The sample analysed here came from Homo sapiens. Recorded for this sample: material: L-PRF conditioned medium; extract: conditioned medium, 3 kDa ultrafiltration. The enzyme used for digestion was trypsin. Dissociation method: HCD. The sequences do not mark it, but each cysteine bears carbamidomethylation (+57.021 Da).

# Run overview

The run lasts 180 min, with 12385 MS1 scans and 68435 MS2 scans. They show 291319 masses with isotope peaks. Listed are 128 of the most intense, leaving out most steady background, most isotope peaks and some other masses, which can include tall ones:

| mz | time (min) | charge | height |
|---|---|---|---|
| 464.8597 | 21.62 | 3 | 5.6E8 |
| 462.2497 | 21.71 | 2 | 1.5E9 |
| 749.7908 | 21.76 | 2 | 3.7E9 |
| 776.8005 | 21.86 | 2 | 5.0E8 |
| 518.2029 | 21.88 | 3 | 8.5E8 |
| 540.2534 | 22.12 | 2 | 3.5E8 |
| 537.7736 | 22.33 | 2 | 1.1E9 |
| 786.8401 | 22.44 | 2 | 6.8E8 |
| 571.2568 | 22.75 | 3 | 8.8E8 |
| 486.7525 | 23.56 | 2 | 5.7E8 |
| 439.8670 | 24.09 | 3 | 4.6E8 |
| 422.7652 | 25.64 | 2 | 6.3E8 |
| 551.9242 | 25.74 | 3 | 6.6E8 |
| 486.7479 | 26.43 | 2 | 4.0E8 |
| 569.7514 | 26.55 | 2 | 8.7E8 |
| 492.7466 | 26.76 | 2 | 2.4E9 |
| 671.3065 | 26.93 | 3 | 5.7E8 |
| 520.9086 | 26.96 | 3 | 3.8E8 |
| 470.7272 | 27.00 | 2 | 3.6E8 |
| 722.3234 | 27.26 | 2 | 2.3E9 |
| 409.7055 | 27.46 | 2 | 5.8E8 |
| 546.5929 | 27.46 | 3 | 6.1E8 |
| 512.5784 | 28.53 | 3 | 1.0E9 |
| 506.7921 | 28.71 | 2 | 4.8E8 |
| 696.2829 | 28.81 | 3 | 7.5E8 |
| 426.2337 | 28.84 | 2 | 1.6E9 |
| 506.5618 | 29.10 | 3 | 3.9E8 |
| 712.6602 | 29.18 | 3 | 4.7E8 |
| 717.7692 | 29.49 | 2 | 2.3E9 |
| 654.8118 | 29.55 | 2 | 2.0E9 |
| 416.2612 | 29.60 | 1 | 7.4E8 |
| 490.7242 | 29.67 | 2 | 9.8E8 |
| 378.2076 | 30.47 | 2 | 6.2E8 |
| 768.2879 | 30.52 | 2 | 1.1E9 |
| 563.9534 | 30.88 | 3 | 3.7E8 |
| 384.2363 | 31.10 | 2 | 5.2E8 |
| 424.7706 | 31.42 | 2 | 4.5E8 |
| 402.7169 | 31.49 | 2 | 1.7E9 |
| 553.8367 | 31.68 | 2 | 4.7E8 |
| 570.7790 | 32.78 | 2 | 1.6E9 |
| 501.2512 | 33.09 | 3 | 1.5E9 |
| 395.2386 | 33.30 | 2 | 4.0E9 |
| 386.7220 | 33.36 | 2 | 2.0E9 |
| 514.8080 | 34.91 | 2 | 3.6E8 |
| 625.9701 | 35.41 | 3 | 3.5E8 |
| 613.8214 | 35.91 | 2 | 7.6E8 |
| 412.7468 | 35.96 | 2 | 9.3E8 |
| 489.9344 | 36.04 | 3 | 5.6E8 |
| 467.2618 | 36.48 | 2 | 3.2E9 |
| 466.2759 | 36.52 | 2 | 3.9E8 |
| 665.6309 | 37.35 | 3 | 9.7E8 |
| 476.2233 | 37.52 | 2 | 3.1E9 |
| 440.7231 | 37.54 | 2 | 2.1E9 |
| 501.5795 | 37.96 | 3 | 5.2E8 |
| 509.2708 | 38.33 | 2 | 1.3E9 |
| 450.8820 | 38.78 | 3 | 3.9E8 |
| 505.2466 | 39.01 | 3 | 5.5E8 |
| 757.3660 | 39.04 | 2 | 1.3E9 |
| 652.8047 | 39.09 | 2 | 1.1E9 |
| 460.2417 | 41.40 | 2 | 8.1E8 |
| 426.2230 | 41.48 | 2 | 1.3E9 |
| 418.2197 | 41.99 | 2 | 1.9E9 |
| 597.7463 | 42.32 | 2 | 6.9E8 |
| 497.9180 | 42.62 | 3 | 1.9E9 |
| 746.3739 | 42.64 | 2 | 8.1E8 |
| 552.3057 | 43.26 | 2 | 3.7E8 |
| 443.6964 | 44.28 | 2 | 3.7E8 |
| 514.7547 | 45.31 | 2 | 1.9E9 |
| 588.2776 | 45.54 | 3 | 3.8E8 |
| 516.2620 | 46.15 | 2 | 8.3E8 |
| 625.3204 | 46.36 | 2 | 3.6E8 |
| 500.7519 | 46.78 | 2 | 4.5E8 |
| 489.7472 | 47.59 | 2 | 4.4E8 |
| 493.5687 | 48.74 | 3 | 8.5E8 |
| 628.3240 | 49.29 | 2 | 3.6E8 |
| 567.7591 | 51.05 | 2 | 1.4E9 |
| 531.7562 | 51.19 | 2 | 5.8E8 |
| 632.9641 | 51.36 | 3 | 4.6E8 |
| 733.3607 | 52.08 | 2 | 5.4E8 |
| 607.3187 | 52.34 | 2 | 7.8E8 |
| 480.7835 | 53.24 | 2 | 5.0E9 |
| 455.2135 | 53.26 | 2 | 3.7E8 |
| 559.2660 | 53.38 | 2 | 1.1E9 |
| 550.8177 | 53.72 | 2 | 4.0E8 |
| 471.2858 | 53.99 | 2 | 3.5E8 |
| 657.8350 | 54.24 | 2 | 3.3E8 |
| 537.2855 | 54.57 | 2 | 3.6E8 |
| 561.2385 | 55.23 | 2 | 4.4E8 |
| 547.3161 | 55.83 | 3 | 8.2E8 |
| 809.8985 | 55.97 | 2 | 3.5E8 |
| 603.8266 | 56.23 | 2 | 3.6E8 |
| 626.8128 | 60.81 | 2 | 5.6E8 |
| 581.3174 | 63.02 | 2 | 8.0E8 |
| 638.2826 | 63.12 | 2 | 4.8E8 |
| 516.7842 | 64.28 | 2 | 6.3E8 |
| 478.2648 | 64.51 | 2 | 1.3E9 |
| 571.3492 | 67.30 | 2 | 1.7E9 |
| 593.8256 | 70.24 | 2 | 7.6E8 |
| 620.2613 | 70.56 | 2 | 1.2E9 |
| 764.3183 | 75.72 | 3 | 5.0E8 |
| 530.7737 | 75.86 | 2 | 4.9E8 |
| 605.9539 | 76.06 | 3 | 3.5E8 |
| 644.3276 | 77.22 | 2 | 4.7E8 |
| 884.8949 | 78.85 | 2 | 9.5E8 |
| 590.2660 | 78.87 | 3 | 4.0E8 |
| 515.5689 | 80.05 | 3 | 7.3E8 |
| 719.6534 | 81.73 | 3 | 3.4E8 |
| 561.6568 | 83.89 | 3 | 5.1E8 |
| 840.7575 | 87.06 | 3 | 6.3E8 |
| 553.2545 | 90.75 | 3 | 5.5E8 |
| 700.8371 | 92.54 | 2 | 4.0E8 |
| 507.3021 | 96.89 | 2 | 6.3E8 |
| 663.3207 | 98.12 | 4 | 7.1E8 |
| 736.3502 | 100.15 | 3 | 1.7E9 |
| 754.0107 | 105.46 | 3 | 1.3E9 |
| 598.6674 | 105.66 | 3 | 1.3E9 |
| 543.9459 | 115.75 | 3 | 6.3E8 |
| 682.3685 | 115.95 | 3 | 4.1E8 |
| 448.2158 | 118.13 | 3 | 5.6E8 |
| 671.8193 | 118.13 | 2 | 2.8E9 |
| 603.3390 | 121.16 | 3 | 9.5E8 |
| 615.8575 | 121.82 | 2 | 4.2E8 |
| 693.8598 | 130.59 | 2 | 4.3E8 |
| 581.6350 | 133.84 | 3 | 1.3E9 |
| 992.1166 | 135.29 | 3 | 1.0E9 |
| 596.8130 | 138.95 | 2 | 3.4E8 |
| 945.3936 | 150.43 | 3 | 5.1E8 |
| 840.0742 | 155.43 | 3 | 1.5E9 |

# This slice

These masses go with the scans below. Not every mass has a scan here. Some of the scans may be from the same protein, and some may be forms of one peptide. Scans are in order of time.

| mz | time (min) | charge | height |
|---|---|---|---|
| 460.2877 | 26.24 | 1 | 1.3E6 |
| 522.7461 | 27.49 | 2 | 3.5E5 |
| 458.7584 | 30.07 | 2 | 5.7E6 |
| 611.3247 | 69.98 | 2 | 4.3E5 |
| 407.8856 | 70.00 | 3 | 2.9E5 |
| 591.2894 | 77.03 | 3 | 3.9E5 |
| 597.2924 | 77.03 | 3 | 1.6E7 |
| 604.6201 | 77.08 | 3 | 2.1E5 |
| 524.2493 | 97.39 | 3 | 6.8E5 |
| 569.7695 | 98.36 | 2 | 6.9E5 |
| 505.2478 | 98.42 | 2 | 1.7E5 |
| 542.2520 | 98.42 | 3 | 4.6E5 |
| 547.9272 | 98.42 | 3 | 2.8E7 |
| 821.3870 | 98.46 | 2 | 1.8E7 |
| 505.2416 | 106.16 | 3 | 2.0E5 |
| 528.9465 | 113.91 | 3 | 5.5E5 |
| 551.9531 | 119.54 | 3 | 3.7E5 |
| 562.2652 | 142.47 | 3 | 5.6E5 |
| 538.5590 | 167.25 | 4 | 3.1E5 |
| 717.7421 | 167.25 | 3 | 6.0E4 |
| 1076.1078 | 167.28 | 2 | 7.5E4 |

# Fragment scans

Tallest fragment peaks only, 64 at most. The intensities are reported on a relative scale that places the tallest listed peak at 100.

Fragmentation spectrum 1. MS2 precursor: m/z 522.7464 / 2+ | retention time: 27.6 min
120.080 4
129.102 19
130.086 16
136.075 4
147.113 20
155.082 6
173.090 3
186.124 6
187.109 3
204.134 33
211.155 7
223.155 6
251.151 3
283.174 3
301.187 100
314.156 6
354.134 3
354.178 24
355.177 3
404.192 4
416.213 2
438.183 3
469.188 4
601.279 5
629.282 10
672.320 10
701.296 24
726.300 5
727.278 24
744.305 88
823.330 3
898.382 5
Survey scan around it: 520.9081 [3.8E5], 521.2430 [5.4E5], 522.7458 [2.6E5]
Annotation:
ion	m/z
y1	147.113
y2	204.134
y3	301.187
y4	416.213
b2	314.156
b4	629.282
b5	744.305
b7	898.382
y1-H2O	129.102
y1-NH3	130.086
y2-H2O	186.124
y2-NH3	187.109
y3-H2O	283.174
b5-H2O	726.300
b5-NH3	727.278
int. PG	155.082
Assignment: [+43.0058]-NRWEDPGK
Confidence: 90%
Other possibilities: none close
Source protein: Complement C3 (C3, P01024)

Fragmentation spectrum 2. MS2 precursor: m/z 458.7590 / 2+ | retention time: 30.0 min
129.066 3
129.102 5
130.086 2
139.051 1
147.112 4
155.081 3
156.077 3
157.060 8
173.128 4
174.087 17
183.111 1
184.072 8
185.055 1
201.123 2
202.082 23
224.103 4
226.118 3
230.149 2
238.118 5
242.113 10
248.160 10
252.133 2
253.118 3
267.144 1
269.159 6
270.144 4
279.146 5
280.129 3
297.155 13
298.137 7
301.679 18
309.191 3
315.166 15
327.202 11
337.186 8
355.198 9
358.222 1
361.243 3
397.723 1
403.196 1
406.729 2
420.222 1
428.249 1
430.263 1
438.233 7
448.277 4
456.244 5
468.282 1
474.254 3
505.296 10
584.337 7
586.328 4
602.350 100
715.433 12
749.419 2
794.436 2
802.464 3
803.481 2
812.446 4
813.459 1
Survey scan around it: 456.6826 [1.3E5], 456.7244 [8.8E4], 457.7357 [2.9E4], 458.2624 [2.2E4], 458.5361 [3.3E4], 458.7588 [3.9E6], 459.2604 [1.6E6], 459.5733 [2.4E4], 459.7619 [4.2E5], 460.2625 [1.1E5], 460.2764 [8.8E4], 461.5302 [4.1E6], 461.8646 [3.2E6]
Annotation:
ion	m/z
y1	147.112
y2	248.160
y3	361.243
y4	448.277
y5	505.296
y6	602.350
y6^2	301.679
y7	715.433
y7^2	358.222
y8	802.464
b2	202.082
b3	315.166
y1-H2O	129.102
y1-NH3	130.086
y2-H2O	230.149
y4-H2O	430.263
y6-H2O	584.337
b2-H2O	184.072
b2-NH3	185.055
b3-H2O	297.155
b3-NH3	298.137
a2	174.087
int. PG	155.081
int. SL-CO	173.128
int. SL-H2O	183.111
int. SL	201.123
int. PGS-H2O	224.103
int. PGS	242.113
int. SLPG	355.198
int. PGSIT	456.244
Assignment: NSLPGSITK
Confidence: 99%
Other possibilities: none close
Source protein: Complement C3 (C3, P01024)

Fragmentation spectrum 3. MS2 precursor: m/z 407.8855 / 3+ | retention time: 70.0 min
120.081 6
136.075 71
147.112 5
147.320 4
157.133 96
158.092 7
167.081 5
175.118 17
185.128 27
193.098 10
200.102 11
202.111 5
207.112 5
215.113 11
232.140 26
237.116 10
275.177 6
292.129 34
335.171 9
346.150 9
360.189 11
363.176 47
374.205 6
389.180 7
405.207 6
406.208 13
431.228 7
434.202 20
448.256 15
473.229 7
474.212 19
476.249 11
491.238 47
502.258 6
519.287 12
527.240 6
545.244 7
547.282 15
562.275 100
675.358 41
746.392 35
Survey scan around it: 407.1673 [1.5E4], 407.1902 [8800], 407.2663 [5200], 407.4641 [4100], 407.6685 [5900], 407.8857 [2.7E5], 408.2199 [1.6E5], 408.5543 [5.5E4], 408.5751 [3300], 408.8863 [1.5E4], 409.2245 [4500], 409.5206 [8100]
Annotation:
ion	m/z
y1	175.118
y2	232.140
y3	363.176
y4	491.238
y5	562.275
y6	675.358
y7	746.392
b2	185.128
b5	476.249
b6	547.282
y1-NH3	158.092
y2-NH3	215.113
y3-NH3	346.150
y4-H2O	473.229
y4-NH3	474.212
y5-NH3	545.244
a2	157.133
a5	448.256
a6	519.287
int. AQ	200.102
int. AGY	292.129
imm Y	136.075
Assignment: AIAGYALAQMGR
Confidence: 99%
Other possibilities: none close
Source protein: Complement C3 (C3, P01024)

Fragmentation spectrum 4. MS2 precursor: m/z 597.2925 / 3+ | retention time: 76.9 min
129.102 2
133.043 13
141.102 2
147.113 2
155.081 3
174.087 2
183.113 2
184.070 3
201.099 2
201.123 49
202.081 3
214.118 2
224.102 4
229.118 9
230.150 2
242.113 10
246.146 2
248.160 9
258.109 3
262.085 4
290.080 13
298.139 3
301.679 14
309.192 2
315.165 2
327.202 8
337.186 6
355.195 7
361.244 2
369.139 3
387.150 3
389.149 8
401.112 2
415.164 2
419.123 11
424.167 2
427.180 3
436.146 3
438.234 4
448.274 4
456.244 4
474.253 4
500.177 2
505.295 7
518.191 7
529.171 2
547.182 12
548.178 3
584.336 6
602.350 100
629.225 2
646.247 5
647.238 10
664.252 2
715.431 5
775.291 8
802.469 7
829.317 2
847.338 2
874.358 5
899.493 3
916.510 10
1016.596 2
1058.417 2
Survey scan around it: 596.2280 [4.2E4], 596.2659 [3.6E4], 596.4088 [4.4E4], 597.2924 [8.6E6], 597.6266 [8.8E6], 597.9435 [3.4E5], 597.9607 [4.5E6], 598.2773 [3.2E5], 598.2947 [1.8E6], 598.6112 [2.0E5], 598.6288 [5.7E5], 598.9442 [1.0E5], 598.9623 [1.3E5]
Compared with scan 2, the neutral mass is about 873.35 Da heavier. Shared peaks include scan 2's y2, y3, y4, y5, y6, y6^2, y7 and y8.
Annotation:
ion	m/z
y1	147.113
y2	248.160
y3	361.244
y4	448.274
y5	505.295
y6	602.350
y6^2	301.679
y7	715.431
y8	802.469
y9	916.510
b2	229.118
b3	389.149
b4	518.191
b5	647.238
b6	775.291
b7	874.358
y1-H2O	129.102
y2-H2O	230.150
y6-H2O	584.336
b4-H2O	500.177
b5-H2O	629.225
b9-NH3	1058.417
a2	201.123
int. PG	155.081
int. NS-CO	174.087
int. NS-H2O	184.070
int. NS	202.081
int. VN	214.118
int. PGS-H2O	224.102
int. PGS	242.113
int. EQ	258.109
int. CE-CO	262.085
int. CE	290.080
int. NSL	315.165
int. SLPG	355.195
int. EEQ-H2O	369.139
int. EEQ	387.150
int. CEE-H2O	401.112
int. CEE	419.123
int. PGSIT	456.244
int. CEEQ	547.182
imm C(cam)	133.043
Assignment: DICEEQVNSLPGSITK
Confidence: 99%
Other possibilities: none close
Source protein: Complement C3 (C3, P01024)

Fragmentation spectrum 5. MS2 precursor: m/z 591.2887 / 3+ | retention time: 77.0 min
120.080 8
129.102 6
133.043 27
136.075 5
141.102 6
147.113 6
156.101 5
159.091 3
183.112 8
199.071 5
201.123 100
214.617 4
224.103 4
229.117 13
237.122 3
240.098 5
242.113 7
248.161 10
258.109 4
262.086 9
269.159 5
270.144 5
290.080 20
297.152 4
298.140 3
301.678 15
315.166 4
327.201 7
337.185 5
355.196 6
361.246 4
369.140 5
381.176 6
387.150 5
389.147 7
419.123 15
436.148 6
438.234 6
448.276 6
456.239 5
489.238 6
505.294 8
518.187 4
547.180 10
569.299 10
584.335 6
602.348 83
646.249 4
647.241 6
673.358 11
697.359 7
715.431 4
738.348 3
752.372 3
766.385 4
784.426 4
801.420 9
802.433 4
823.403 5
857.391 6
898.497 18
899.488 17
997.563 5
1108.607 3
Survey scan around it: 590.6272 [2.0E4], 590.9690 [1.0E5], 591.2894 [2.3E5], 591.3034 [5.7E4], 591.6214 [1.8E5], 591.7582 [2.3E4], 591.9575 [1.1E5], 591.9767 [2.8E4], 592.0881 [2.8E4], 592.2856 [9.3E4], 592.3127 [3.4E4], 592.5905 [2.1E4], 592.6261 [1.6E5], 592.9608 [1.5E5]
Against scan 4, the neutral mass is about 18.01 Da lighter. Shared peaks include that scan's y1, y2, y3, y4, y5, y6, y6^2 and y7. Shifted by that mass: that scan's y9 to 898.497.
Annotation:
ion	m/z
y1	147.113
y2	248.161
y3	361.246
y4	448.276
y5	505.294
y6	602.348
y6^2	301.678
y7	715.431
y9	898.497
y10	997.563
b2	229.117
b3	389.147
b4	518.187
b5	647.241
y1-H2O	129.102
y6-H2O	584.335
y11-NH3	1108.607
a2	201.123
int. S[-18.0106]L	183.112
int. PGS-H2O	224.103
int. EQ-H2O	240.098
int. PGS	242.113
int. EQ	258.109
int. CE-CO	262.086
int. CE	290.080
int. NS[-18.0106]L	297.152
int. S[-18.0106]LPG	337.185
int. LPGS	355.196
int. EEQ-H2O	369.140
int. EEQ	387.150
int. CEE	419.123
int. CEEQ	547.180
imm C(cam)	133.043
Assignment: DICEEQVNS[-18.0106]LPGSITK
Confidence: 85%
Other possibilities: none close
Source protein: Complement C3 (C3, P01024)

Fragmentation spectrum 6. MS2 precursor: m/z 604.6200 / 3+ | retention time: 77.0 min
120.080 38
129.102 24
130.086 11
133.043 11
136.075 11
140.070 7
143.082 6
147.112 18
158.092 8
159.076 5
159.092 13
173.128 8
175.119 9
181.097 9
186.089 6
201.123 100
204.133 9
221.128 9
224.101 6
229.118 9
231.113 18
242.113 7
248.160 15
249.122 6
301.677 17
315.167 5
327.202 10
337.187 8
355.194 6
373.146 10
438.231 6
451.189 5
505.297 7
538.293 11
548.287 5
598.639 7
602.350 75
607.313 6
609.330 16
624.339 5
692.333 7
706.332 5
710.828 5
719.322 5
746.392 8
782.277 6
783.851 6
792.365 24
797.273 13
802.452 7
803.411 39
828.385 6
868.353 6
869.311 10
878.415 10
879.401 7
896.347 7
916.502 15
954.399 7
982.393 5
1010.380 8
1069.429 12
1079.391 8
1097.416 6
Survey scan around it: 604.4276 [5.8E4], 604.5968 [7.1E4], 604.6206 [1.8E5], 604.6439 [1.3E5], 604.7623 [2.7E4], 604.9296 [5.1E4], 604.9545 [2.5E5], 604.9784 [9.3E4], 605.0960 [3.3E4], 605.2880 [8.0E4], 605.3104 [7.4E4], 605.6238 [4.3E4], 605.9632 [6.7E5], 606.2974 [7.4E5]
Against scan 4, the neutral mass is about 21.98 Da heavier. The peaks in common include scan 4's b2, y1, y2, y5, y6, y6^2 and y9. Moved by the same mass: scan 4's b6 to 797.273, b7 to 896.347.
Annotation:
ion	m/z
y1	147.112
y2	248.160
y5	505.297
y6	602.350
y6^2	301.677
y9	916.502
y14^2	792.365
b2	229.118
b6	797.273
b7	896.347
b8	1010.380
b9	1097.416
y1-H2O	129.102
y1-NH3	130.086
y14-NH3^2	783.851
a2	201.123
a8	982.393
int. PGS-H2O	224.101
int. PGS	242.113
int. NSL	315.167
int. SLPG	355.194
imm C(cam)	133.043
Assignment: DICEEQVNSLPGSITK with a sodium ion in place of a proton (+21.982 Da) (unlocalised)
Confidence: 90%
Other possibilities: none close
Source protein: Complement C3 (C3, P01024)

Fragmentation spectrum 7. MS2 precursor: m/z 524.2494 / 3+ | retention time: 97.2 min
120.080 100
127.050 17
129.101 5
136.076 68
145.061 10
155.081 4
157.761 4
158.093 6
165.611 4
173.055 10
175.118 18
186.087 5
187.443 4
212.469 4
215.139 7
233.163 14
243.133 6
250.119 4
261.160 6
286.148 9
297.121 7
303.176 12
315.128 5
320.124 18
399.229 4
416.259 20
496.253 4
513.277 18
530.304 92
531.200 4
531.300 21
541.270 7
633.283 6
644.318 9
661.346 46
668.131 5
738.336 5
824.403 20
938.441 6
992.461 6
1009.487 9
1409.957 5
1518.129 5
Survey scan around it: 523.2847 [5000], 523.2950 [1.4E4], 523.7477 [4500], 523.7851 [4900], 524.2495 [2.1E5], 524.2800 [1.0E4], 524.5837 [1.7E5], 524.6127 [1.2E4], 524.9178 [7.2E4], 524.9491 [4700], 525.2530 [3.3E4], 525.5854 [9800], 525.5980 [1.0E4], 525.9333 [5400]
Annotation:
ion	m/z
y1	175.118
y2	303.176
y3	416.259
y4	530.304
y5	661.346
y6	824.403
y7	938.441
y8	1009.487
b2	173.055
b3	320.124
b6	633.283
y1-NH3	158.093
y2-NH3	286.148
y3-NH3	399.229
y4-NH3	513.277
y5-NH3	644.318
y8-NH3	992.461
a2	145.061
int. AN	186.087
int. LE-CO	215.139
int. FL-CO	233.163
int. LE	243.133
int. FL	261.160
int. EAN-H2O	297.121
int. EAN	315.128
imm F	120.080
imm Y	136.076
Assignment: GDFLEANYMNLQR
Confidence: 99%
Other possibilities: none close
Source protein: Complement C3 (C3, P01024)

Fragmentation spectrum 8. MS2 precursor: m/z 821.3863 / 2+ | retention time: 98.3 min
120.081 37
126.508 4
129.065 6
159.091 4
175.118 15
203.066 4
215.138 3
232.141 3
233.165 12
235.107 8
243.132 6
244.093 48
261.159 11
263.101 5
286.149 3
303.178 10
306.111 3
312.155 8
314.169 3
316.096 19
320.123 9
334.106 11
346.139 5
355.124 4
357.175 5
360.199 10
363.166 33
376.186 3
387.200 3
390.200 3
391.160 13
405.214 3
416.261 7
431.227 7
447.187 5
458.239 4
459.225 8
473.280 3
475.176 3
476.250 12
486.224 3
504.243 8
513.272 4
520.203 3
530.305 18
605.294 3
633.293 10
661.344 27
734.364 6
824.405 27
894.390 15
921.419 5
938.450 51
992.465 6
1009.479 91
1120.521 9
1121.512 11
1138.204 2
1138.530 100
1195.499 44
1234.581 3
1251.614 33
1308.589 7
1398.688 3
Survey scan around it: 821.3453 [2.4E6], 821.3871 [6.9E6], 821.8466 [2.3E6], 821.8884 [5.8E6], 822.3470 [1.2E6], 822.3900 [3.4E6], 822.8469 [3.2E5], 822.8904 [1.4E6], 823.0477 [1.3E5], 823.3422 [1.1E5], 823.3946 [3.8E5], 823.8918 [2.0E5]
Relative to scan 7, this peptide measures about 71.03 Da heavier. Recurring here: that scan's y1, y2, y3, y4, y5, y6, y7 and y8. Shifted by that mass: that scan's b2 to 244.093 (b3 here), b3 to 391.160 (b4 here).
Annotation:
ion	m/z
y1	175.118
y2	303.178
y3	416.261
y4	530.305
y5	661.344
y6	824.405
y7	938.450
y8	1009.479
y9	1138.530
y10	1251.614
y11	1398.688
b2	129.065
b3	244.093
b4	391.160
b5	504.243
b6	633.293
y2-NH3	286.149
y4-NH3	513.272
y7-NH3	921.419
y8-NH3	992.465
y9-H2O	1120.521
y9-NH3	1121.512
y10-NH3	1234.581
a4	363.166
a5	476.250
a6	605.294
int. LE-CO	215.138
int. FL-CO	233.165
int. DF-CO	235.107
int. LE	243.132
int. FL	261.159
int. DF	263.101
int. LEA	314.169
int. GDF	320.123
int. DFL	376.186
int. FLE	390.200
imm F	120.081
Assignment: AGDFLEANYMNLQR
Confidence: 99%
Other possibilities: none close
Source protein: Complement C3 (C3, P01024)
Probable co-eluting peptide: DSMIWDCTCIGAGR, charge 2, m/z 821.34; its peaks: b2 203.066, y2 232.141, b3 334.106, y4 360.199, b4 447.187, y5 473.280, y7 734.364, y8 894.390, y10 1195.499, y11 1308.589

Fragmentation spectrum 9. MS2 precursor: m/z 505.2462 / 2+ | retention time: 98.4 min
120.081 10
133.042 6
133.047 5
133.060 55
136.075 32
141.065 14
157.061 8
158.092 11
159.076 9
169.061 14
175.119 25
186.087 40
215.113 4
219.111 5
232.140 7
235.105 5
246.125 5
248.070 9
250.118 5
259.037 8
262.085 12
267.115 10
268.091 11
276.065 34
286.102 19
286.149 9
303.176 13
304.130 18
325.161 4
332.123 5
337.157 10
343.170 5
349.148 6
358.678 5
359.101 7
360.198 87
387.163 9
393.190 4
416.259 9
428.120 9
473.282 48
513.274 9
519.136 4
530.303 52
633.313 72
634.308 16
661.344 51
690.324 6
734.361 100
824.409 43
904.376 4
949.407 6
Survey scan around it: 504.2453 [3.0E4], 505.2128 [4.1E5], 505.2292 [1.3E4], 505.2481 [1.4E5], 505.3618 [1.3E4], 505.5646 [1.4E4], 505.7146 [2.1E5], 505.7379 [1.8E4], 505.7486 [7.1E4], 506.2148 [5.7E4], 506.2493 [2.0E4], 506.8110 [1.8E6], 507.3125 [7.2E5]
Relative to scan 7, the neutral mass is about 561.25 Da lighter. The peaks in common include that scan's y1, y2, y3, y4, y5 and y6.
Annotation:
ion	m/z
y1	175.119
y2	303.176
y3	416.259
y4	530.303
y5	661.344
y6	824.409
b2	186.087
b3	349.148
y2-NH3	286.149
y4-NH3	513.274
b2-NH3	169.061
b3-NH3	332.123
a2	158.092
imm Y	136.075
Assignment: ANYMNLQR
Confidence: 99%
Other possibilities: none close
Source protein: Complement C3 (C3, P01024)

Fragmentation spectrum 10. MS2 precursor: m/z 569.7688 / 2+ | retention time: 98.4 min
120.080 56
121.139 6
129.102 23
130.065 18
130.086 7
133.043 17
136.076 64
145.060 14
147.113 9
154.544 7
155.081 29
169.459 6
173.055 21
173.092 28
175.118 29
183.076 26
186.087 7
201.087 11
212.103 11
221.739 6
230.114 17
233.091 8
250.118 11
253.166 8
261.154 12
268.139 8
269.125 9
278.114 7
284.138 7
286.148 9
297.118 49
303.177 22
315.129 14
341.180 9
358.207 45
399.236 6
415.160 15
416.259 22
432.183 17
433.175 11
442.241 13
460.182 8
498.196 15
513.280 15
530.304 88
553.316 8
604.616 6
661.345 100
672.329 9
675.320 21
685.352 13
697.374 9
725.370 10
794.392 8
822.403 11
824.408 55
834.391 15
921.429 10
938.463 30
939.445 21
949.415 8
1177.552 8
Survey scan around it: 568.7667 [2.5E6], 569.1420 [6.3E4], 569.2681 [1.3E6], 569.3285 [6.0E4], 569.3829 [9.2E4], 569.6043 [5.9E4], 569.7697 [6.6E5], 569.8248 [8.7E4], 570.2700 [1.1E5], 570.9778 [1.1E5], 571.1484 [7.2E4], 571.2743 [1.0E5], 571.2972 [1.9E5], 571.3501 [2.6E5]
Relative to scan 9, this peptide measures about 129.05 Da heavier. The peaks in common include that scan's y1, y2, y3, y4, y5 and y6. Shifted by that mass: that scan's b2 to 315.129 (b3 here).
Annotation:
ion	m/z
y1	175.118
y2	303.177
y3	416.259
y4	530.304
y5	661.345
y6	824.408
y7	938.463
b2	201.087
b3	315.129
y2-NH3	286.148
y3-NH3	399.236
y4-NH3	513.280
y7-NH3	921.429
b2-H2O	183.076
b3-H2O	297.118
b4-H2O	460.182
a2	173.092
int. AN	186.087
int. NY-CO	250.118
int. NY	278.114
imm Y	136.076
Assignment: EANYMNLQR
Confidence: 99%
Other possibilities: none close
Source protein: Complement C3 (C3, P01024)

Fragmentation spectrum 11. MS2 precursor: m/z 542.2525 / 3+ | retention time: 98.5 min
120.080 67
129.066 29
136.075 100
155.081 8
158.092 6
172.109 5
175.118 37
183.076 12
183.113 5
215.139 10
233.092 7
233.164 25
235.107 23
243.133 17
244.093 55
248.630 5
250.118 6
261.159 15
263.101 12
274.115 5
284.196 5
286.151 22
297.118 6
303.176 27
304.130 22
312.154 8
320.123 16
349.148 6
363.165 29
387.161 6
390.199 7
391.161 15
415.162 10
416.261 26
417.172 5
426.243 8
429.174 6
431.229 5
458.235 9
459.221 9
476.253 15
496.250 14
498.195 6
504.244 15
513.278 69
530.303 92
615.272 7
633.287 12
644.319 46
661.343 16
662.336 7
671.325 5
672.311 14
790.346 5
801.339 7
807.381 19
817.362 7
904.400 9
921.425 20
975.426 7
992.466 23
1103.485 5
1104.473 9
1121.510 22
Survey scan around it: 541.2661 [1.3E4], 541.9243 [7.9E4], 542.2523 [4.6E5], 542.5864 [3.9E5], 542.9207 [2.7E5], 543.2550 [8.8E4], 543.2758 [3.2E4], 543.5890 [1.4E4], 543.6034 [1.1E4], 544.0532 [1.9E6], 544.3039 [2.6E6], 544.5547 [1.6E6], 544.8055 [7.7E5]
Compared with scan 8, this peptide measures about 17.02 Da lighter. Recurring here: that scan's b2, b3, b4, b5, b6, y1, y2 and y3. Moved by the same mass: that scan's y4 to 513.278, y5 to 644.319, y6 to 807.381, y7 to 921.425, y8 to 992.466.
Annotation:
ion	m/z
y1	175.118
y2	303.176
y3	416.261
y4	513.278
y5	644.319
y6	807.381
y7	921.425
y8	992.466
y9	1121.510
b2	129.066
b3	244.093
b4	391.161
b5	504.244
b6	633.287
y1-NH3	158.092
y2-NH3	286.151
y4-NH3	496.250
y4-NH3^2	248.630
y7-NH3	904.400
y8-NH3	975.426
y9-H2O	1103.485
y9-NH3	1104.473
b6-H2O	615.272
b8-NH3	801.339
a4	363.165
a5	476.253
int. LE-CO	215.139
int. FL-CO	233.164
int. DF-CO	235.107
int. LE	243.133
int. FL	261.159
int. DF	263.101
int. GDF	320.123
int. ANY	349.148
int. FLE	390.199
imm F	120.080
imm Y	136.075
Assignment: AGDFLEANYMN[-17.0265]LQR
Confidence: 70%
Other possibilities: none close
Source protein: Complement C3 (C3, P01024), if the peptide is right

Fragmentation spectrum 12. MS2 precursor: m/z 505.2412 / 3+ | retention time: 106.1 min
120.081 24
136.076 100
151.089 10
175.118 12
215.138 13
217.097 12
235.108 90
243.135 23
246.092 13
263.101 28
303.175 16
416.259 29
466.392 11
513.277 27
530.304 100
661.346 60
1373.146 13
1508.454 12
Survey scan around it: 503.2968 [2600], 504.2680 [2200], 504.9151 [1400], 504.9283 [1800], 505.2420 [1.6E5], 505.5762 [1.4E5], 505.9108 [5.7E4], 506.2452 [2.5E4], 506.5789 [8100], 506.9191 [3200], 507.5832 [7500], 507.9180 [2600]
Relative to scan 7, this peptide measures about 57.02 Da lighter. Recurring here: that scan's y1, y2, y3, y4 and y5. Moved by the same mass: scan 7's b3 to 263.101 (b2 here).
Annotation:
ion	m/z
y1	175.118
y2	303.175
y3	416.259
y4	530.304
y5	661.346
b2	263.101
y4-NH3	513.277
a2	235.108
int. LE-CO	215.138
int. LE	243.135
imm F	120.081
imm Y	136.076
Assignment: DFLEANYMNLQR
Confidence: 99%
Other possibilities: none close
Source protein: Complement C3 (C3, P01024)

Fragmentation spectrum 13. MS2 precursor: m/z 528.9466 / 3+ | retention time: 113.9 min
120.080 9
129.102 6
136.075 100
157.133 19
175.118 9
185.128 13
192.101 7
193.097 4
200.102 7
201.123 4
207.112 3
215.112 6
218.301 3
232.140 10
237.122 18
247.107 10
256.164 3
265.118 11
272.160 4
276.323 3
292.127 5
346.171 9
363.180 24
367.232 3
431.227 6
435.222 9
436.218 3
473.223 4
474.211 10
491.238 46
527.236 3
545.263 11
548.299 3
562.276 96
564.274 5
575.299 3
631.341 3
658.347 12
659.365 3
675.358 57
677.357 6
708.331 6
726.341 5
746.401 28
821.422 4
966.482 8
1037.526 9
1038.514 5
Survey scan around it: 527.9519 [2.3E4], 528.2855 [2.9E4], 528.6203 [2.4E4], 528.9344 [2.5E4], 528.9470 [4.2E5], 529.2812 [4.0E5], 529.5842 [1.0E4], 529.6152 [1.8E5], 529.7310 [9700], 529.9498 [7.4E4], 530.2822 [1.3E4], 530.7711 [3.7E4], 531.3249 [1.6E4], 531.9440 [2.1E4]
Relative to scan 3, this peptide measures about 363.18 Da heavier. Recurring here: that scan's y1, y2, y3, y4, y5, y6 and y7. Moved by the same mass: that scan's b2 to 548.299 (b5 here).
Annotation:
ion	m/z
y1	175.118
y2	232.140
y3	363.180
y4	491.238
y5	562.276
y6	675.358
y7	746.401
y9	966.482
y10	1037.526
b2	265.118
b4	435.222
b5	548.299
y2-NH3	215.112
y4-NH3	474.211
b2-H2O	247.107
b3-H2O	346.171
b7-H2O	658.347
b8-H2O	821.422
a2	237.122
int. AI-CO	157.133
int. AI	185.128
int. AQ	200.102
int. TV	201.123
int. AIA	256.164
int. TVA	272.160
int. AGY	292.127
imm Y	136.075
Assignment: YTVAIAGYALAQMGR
Confidence: 99%
Other possibilities: none close
Source protein: Complement C3 (C3, P01024)

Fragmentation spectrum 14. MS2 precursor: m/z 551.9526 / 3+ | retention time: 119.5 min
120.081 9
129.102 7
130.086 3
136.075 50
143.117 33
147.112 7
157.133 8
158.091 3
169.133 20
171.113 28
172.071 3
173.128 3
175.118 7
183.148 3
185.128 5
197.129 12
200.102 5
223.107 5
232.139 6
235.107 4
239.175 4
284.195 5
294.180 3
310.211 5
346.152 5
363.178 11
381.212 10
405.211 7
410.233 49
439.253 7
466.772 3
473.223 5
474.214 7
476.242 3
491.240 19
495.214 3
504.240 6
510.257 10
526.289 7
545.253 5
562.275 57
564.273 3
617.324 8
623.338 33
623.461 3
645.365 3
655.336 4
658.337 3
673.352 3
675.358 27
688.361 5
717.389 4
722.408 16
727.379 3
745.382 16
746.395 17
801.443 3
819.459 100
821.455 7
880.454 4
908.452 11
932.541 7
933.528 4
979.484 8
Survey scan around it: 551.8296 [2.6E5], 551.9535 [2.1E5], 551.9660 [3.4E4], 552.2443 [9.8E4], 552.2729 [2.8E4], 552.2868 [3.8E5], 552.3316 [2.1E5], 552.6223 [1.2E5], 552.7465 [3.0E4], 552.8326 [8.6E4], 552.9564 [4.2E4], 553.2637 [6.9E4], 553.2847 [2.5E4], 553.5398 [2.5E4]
Relative to scan 13, the neutral mass is about 69.02 Da heavier. The peaks in common include that scan's y1, y2, y3, y4, y5, y6 and y7. Moved by the same mass: scan 13's b4 to 504.240 (b5 here), b5 to 617.324 (b6 here).
Annotation:
ion	m/z
y1	175.118
y2	232.139
y3	363.178
y4	491.240
y5	562.275
y6	675.358
y7	746.395
b5	504.240
b6	617.324
b7	688.361
b8	745.382
b9	908.452
b10	979.484
y1-NH3	158.091
y3-NH3	346.152
y4-H2O	473.223
y4-NH3	474.214
y5-NH3	545.253
y6-NH3	658.337
b8-H2O	727.379
a2	223.107
a8	717.389
a9	880.454
int. VAI	284.195
int. IAGY	405.211
imm Y	136.075
Assignment: SYT[-18.0106]VAIAGYALAQMGR
Confidence: 50%
Other possibilities: S[-18.0106]YTVAIAGYALAQMGR (prob. 35%)
The fragments leave the site open.
Source protein: Complement C3 (C3, P01024)

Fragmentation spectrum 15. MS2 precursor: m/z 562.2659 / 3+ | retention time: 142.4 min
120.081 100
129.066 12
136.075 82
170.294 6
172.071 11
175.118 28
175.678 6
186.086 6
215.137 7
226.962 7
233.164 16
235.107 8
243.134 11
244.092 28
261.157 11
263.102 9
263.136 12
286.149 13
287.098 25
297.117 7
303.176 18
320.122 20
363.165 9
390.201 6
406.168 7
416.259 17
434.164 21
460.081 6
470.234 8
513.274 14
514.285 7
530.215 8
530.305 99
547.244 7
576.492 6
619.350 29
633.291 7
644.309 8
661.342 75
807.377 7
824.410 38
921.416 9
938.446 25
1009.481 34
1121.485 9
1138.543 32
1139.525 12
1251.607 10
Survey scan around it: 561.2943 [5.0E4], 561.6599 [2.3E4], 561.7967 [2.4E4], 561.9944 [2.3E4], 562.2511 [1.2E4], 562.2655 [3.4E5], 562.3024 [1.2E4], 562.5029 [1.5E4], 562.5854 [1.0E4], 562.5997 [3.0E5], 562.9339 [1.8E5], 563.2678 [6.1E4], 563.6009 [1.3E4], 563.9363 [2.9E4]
Against scan 8, the neutral mass is about 43.02 Da heavier. The peaks in common include scan 8's y2, y3, y4, y5, y6, y7, y8 and y10.
Annotation:
ion	m/z
y1	175.118
y2	303.176
y3	416.259
y4	530.305
y5	661.342
y6	824.410
y7	938.446
y8	1009.481
y10	1251.607
b2	172.071
b3	287.098
b4	434.164
b5	547.244
y2-NH3	286.149
y4-NH3	513.274
y5-NH3	644.309
y6-NH3	807.377
y7-NH3	921.416
y9-NH3	1121.485
a4	406.168
int. AN	186.086
int. LE-CO	215.137
int. FL-CO	233.164
int. DF-CO	235.107
int. LE	243.134
int. FL	261.157
int. DF	263.102
int. GDF	320.122
int. FLE	390.201
imm F	120.081
imm Y	136.075
Assignment: [+43.0058]-AGDFLEANYMNLQR
Confidence: 85%
Other possibilities: none close
Source protein: Complement C3 (C3, P01024)

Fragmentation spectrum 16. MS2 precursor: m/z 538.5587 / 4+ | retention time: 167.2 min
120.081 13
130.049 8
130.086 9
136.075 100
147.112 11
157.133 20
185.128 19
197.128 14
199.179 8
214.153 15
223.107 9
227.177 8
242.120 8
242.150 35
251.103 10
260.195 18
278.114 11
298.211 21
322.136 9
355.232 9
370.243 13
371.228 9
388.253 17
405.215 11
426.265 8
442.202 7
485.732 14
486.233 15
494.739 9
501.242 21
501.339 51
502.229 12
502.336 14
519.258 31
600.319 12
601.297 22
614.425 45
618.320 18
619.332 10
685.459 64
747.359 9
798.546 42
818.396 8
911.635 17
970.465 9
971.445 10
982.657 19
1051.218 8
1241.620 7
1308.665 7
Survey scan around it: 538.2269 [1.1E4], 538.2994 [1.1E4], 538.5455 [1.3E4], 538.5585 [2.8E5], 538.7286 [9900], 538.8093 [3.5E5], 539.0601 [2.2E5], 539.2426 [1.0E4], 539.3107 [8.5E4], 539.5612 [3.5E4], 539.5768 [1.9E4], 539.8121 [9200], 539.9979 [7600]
Annotation:
ion	m/z
y1	147.112
y2	260.195
y3	388.253
y4	501.339
y5	614.425
y6	685.459
y7	798.546
y8	911.635
y9	982.657
b2	242.150
b3	405.215
b4	519.258
b5	618.320
b6	747.359
b7	818.396
y1-NH3	130.086
y3-H2O	370.243
y3-NH3	371.228
b4-H2O	501.242
b4-NH3	502.229
b5-H2O	600.319
b5-NH3	601.297
a2	214.153
int. AL-CO	157.133
int. AL	185.128
int. SY-CO	223.107
int. SY	251.103
int. YN	278.114
int. ALL	298.211
int. SYA	322.136
int. LLQ	355.232
imm Y	136.075
Assignment: QLYNVEATSYALLALLQLK
Confidence: 99%
Other possibilities: none close
Source protein: Complement C3 (C3, P01024)

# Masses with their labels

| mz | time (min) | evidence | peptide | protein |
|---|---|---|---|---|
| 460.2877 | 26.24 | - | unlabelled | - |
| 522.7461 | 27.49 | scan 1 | [+43.0058]-NRWEDPGK | C3 |
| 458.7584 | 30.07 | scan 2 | NSLPGSITK | C3 |
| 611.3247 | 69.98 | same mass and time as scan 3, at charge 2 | AIAGYALAQMGR | C3 |
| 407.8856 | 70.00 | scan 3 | AIAGYALAQMGR | C3 |
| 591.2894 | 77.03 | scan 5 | DICEEQVNS[-18.0106]LPGSITK | C3 |
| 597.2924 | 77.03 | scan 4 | DICEEQVNSLPGSITK | C3 |
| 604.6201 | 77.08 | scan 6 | DICEEQVNSLPGSITK plus a sodium ion in place of a proton (+21.982 Da), site not determined | C3 |
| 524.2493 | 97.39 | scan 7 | GDFLEANYMNLQR | C3 |
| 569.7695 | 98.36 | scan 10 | EANYMNLQR | C3 |
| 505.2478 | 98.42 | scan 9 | ANYMNLQR | C3 |
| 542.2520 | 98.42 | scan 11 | AGDFLEANYMN[-17.0265]LQR (uncertain) | C3, if the peptide is right |
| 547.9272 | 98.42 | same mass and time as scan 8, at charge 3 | AGDFLEANYMNLQR | C3 |
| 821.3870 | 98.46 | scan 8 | AGDFLEANYMNLQR | C3 |
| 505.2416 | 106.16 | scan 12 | DFLEANYMNLQR | C3 |
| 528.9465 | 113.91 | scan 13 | YTVAIAGYALAQMGR | C3 |
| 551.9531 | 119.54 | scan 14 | SYT[-18.0106]VAIAGYALAQMGR (site uncertain) | C3 |
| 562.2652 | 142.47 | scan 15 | [+43.0058]-AGDFLEANYMNLQR | C3 |
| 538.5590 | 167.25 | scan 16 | QLYNVEATSYALLALLQLK | C3 |
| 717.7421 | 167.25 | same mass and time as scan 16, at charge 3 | QLYNVEATSYALLALLQLK | C3 |
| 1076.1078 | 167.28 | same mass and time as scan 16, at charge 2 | QLYNVEATSYALLALLQLK | C3 |

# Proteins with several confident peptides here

- Scans 1, 2, 3, 4, 5, 6, 7, 8, 9, 10, 12, 13, 14, 15 and 16: 12 peptides of Complement C3 (C3, P01024). These scans cover residues 1156-1201 and 1218-1244 of its 1663 residues. Scan 11 may belong here too.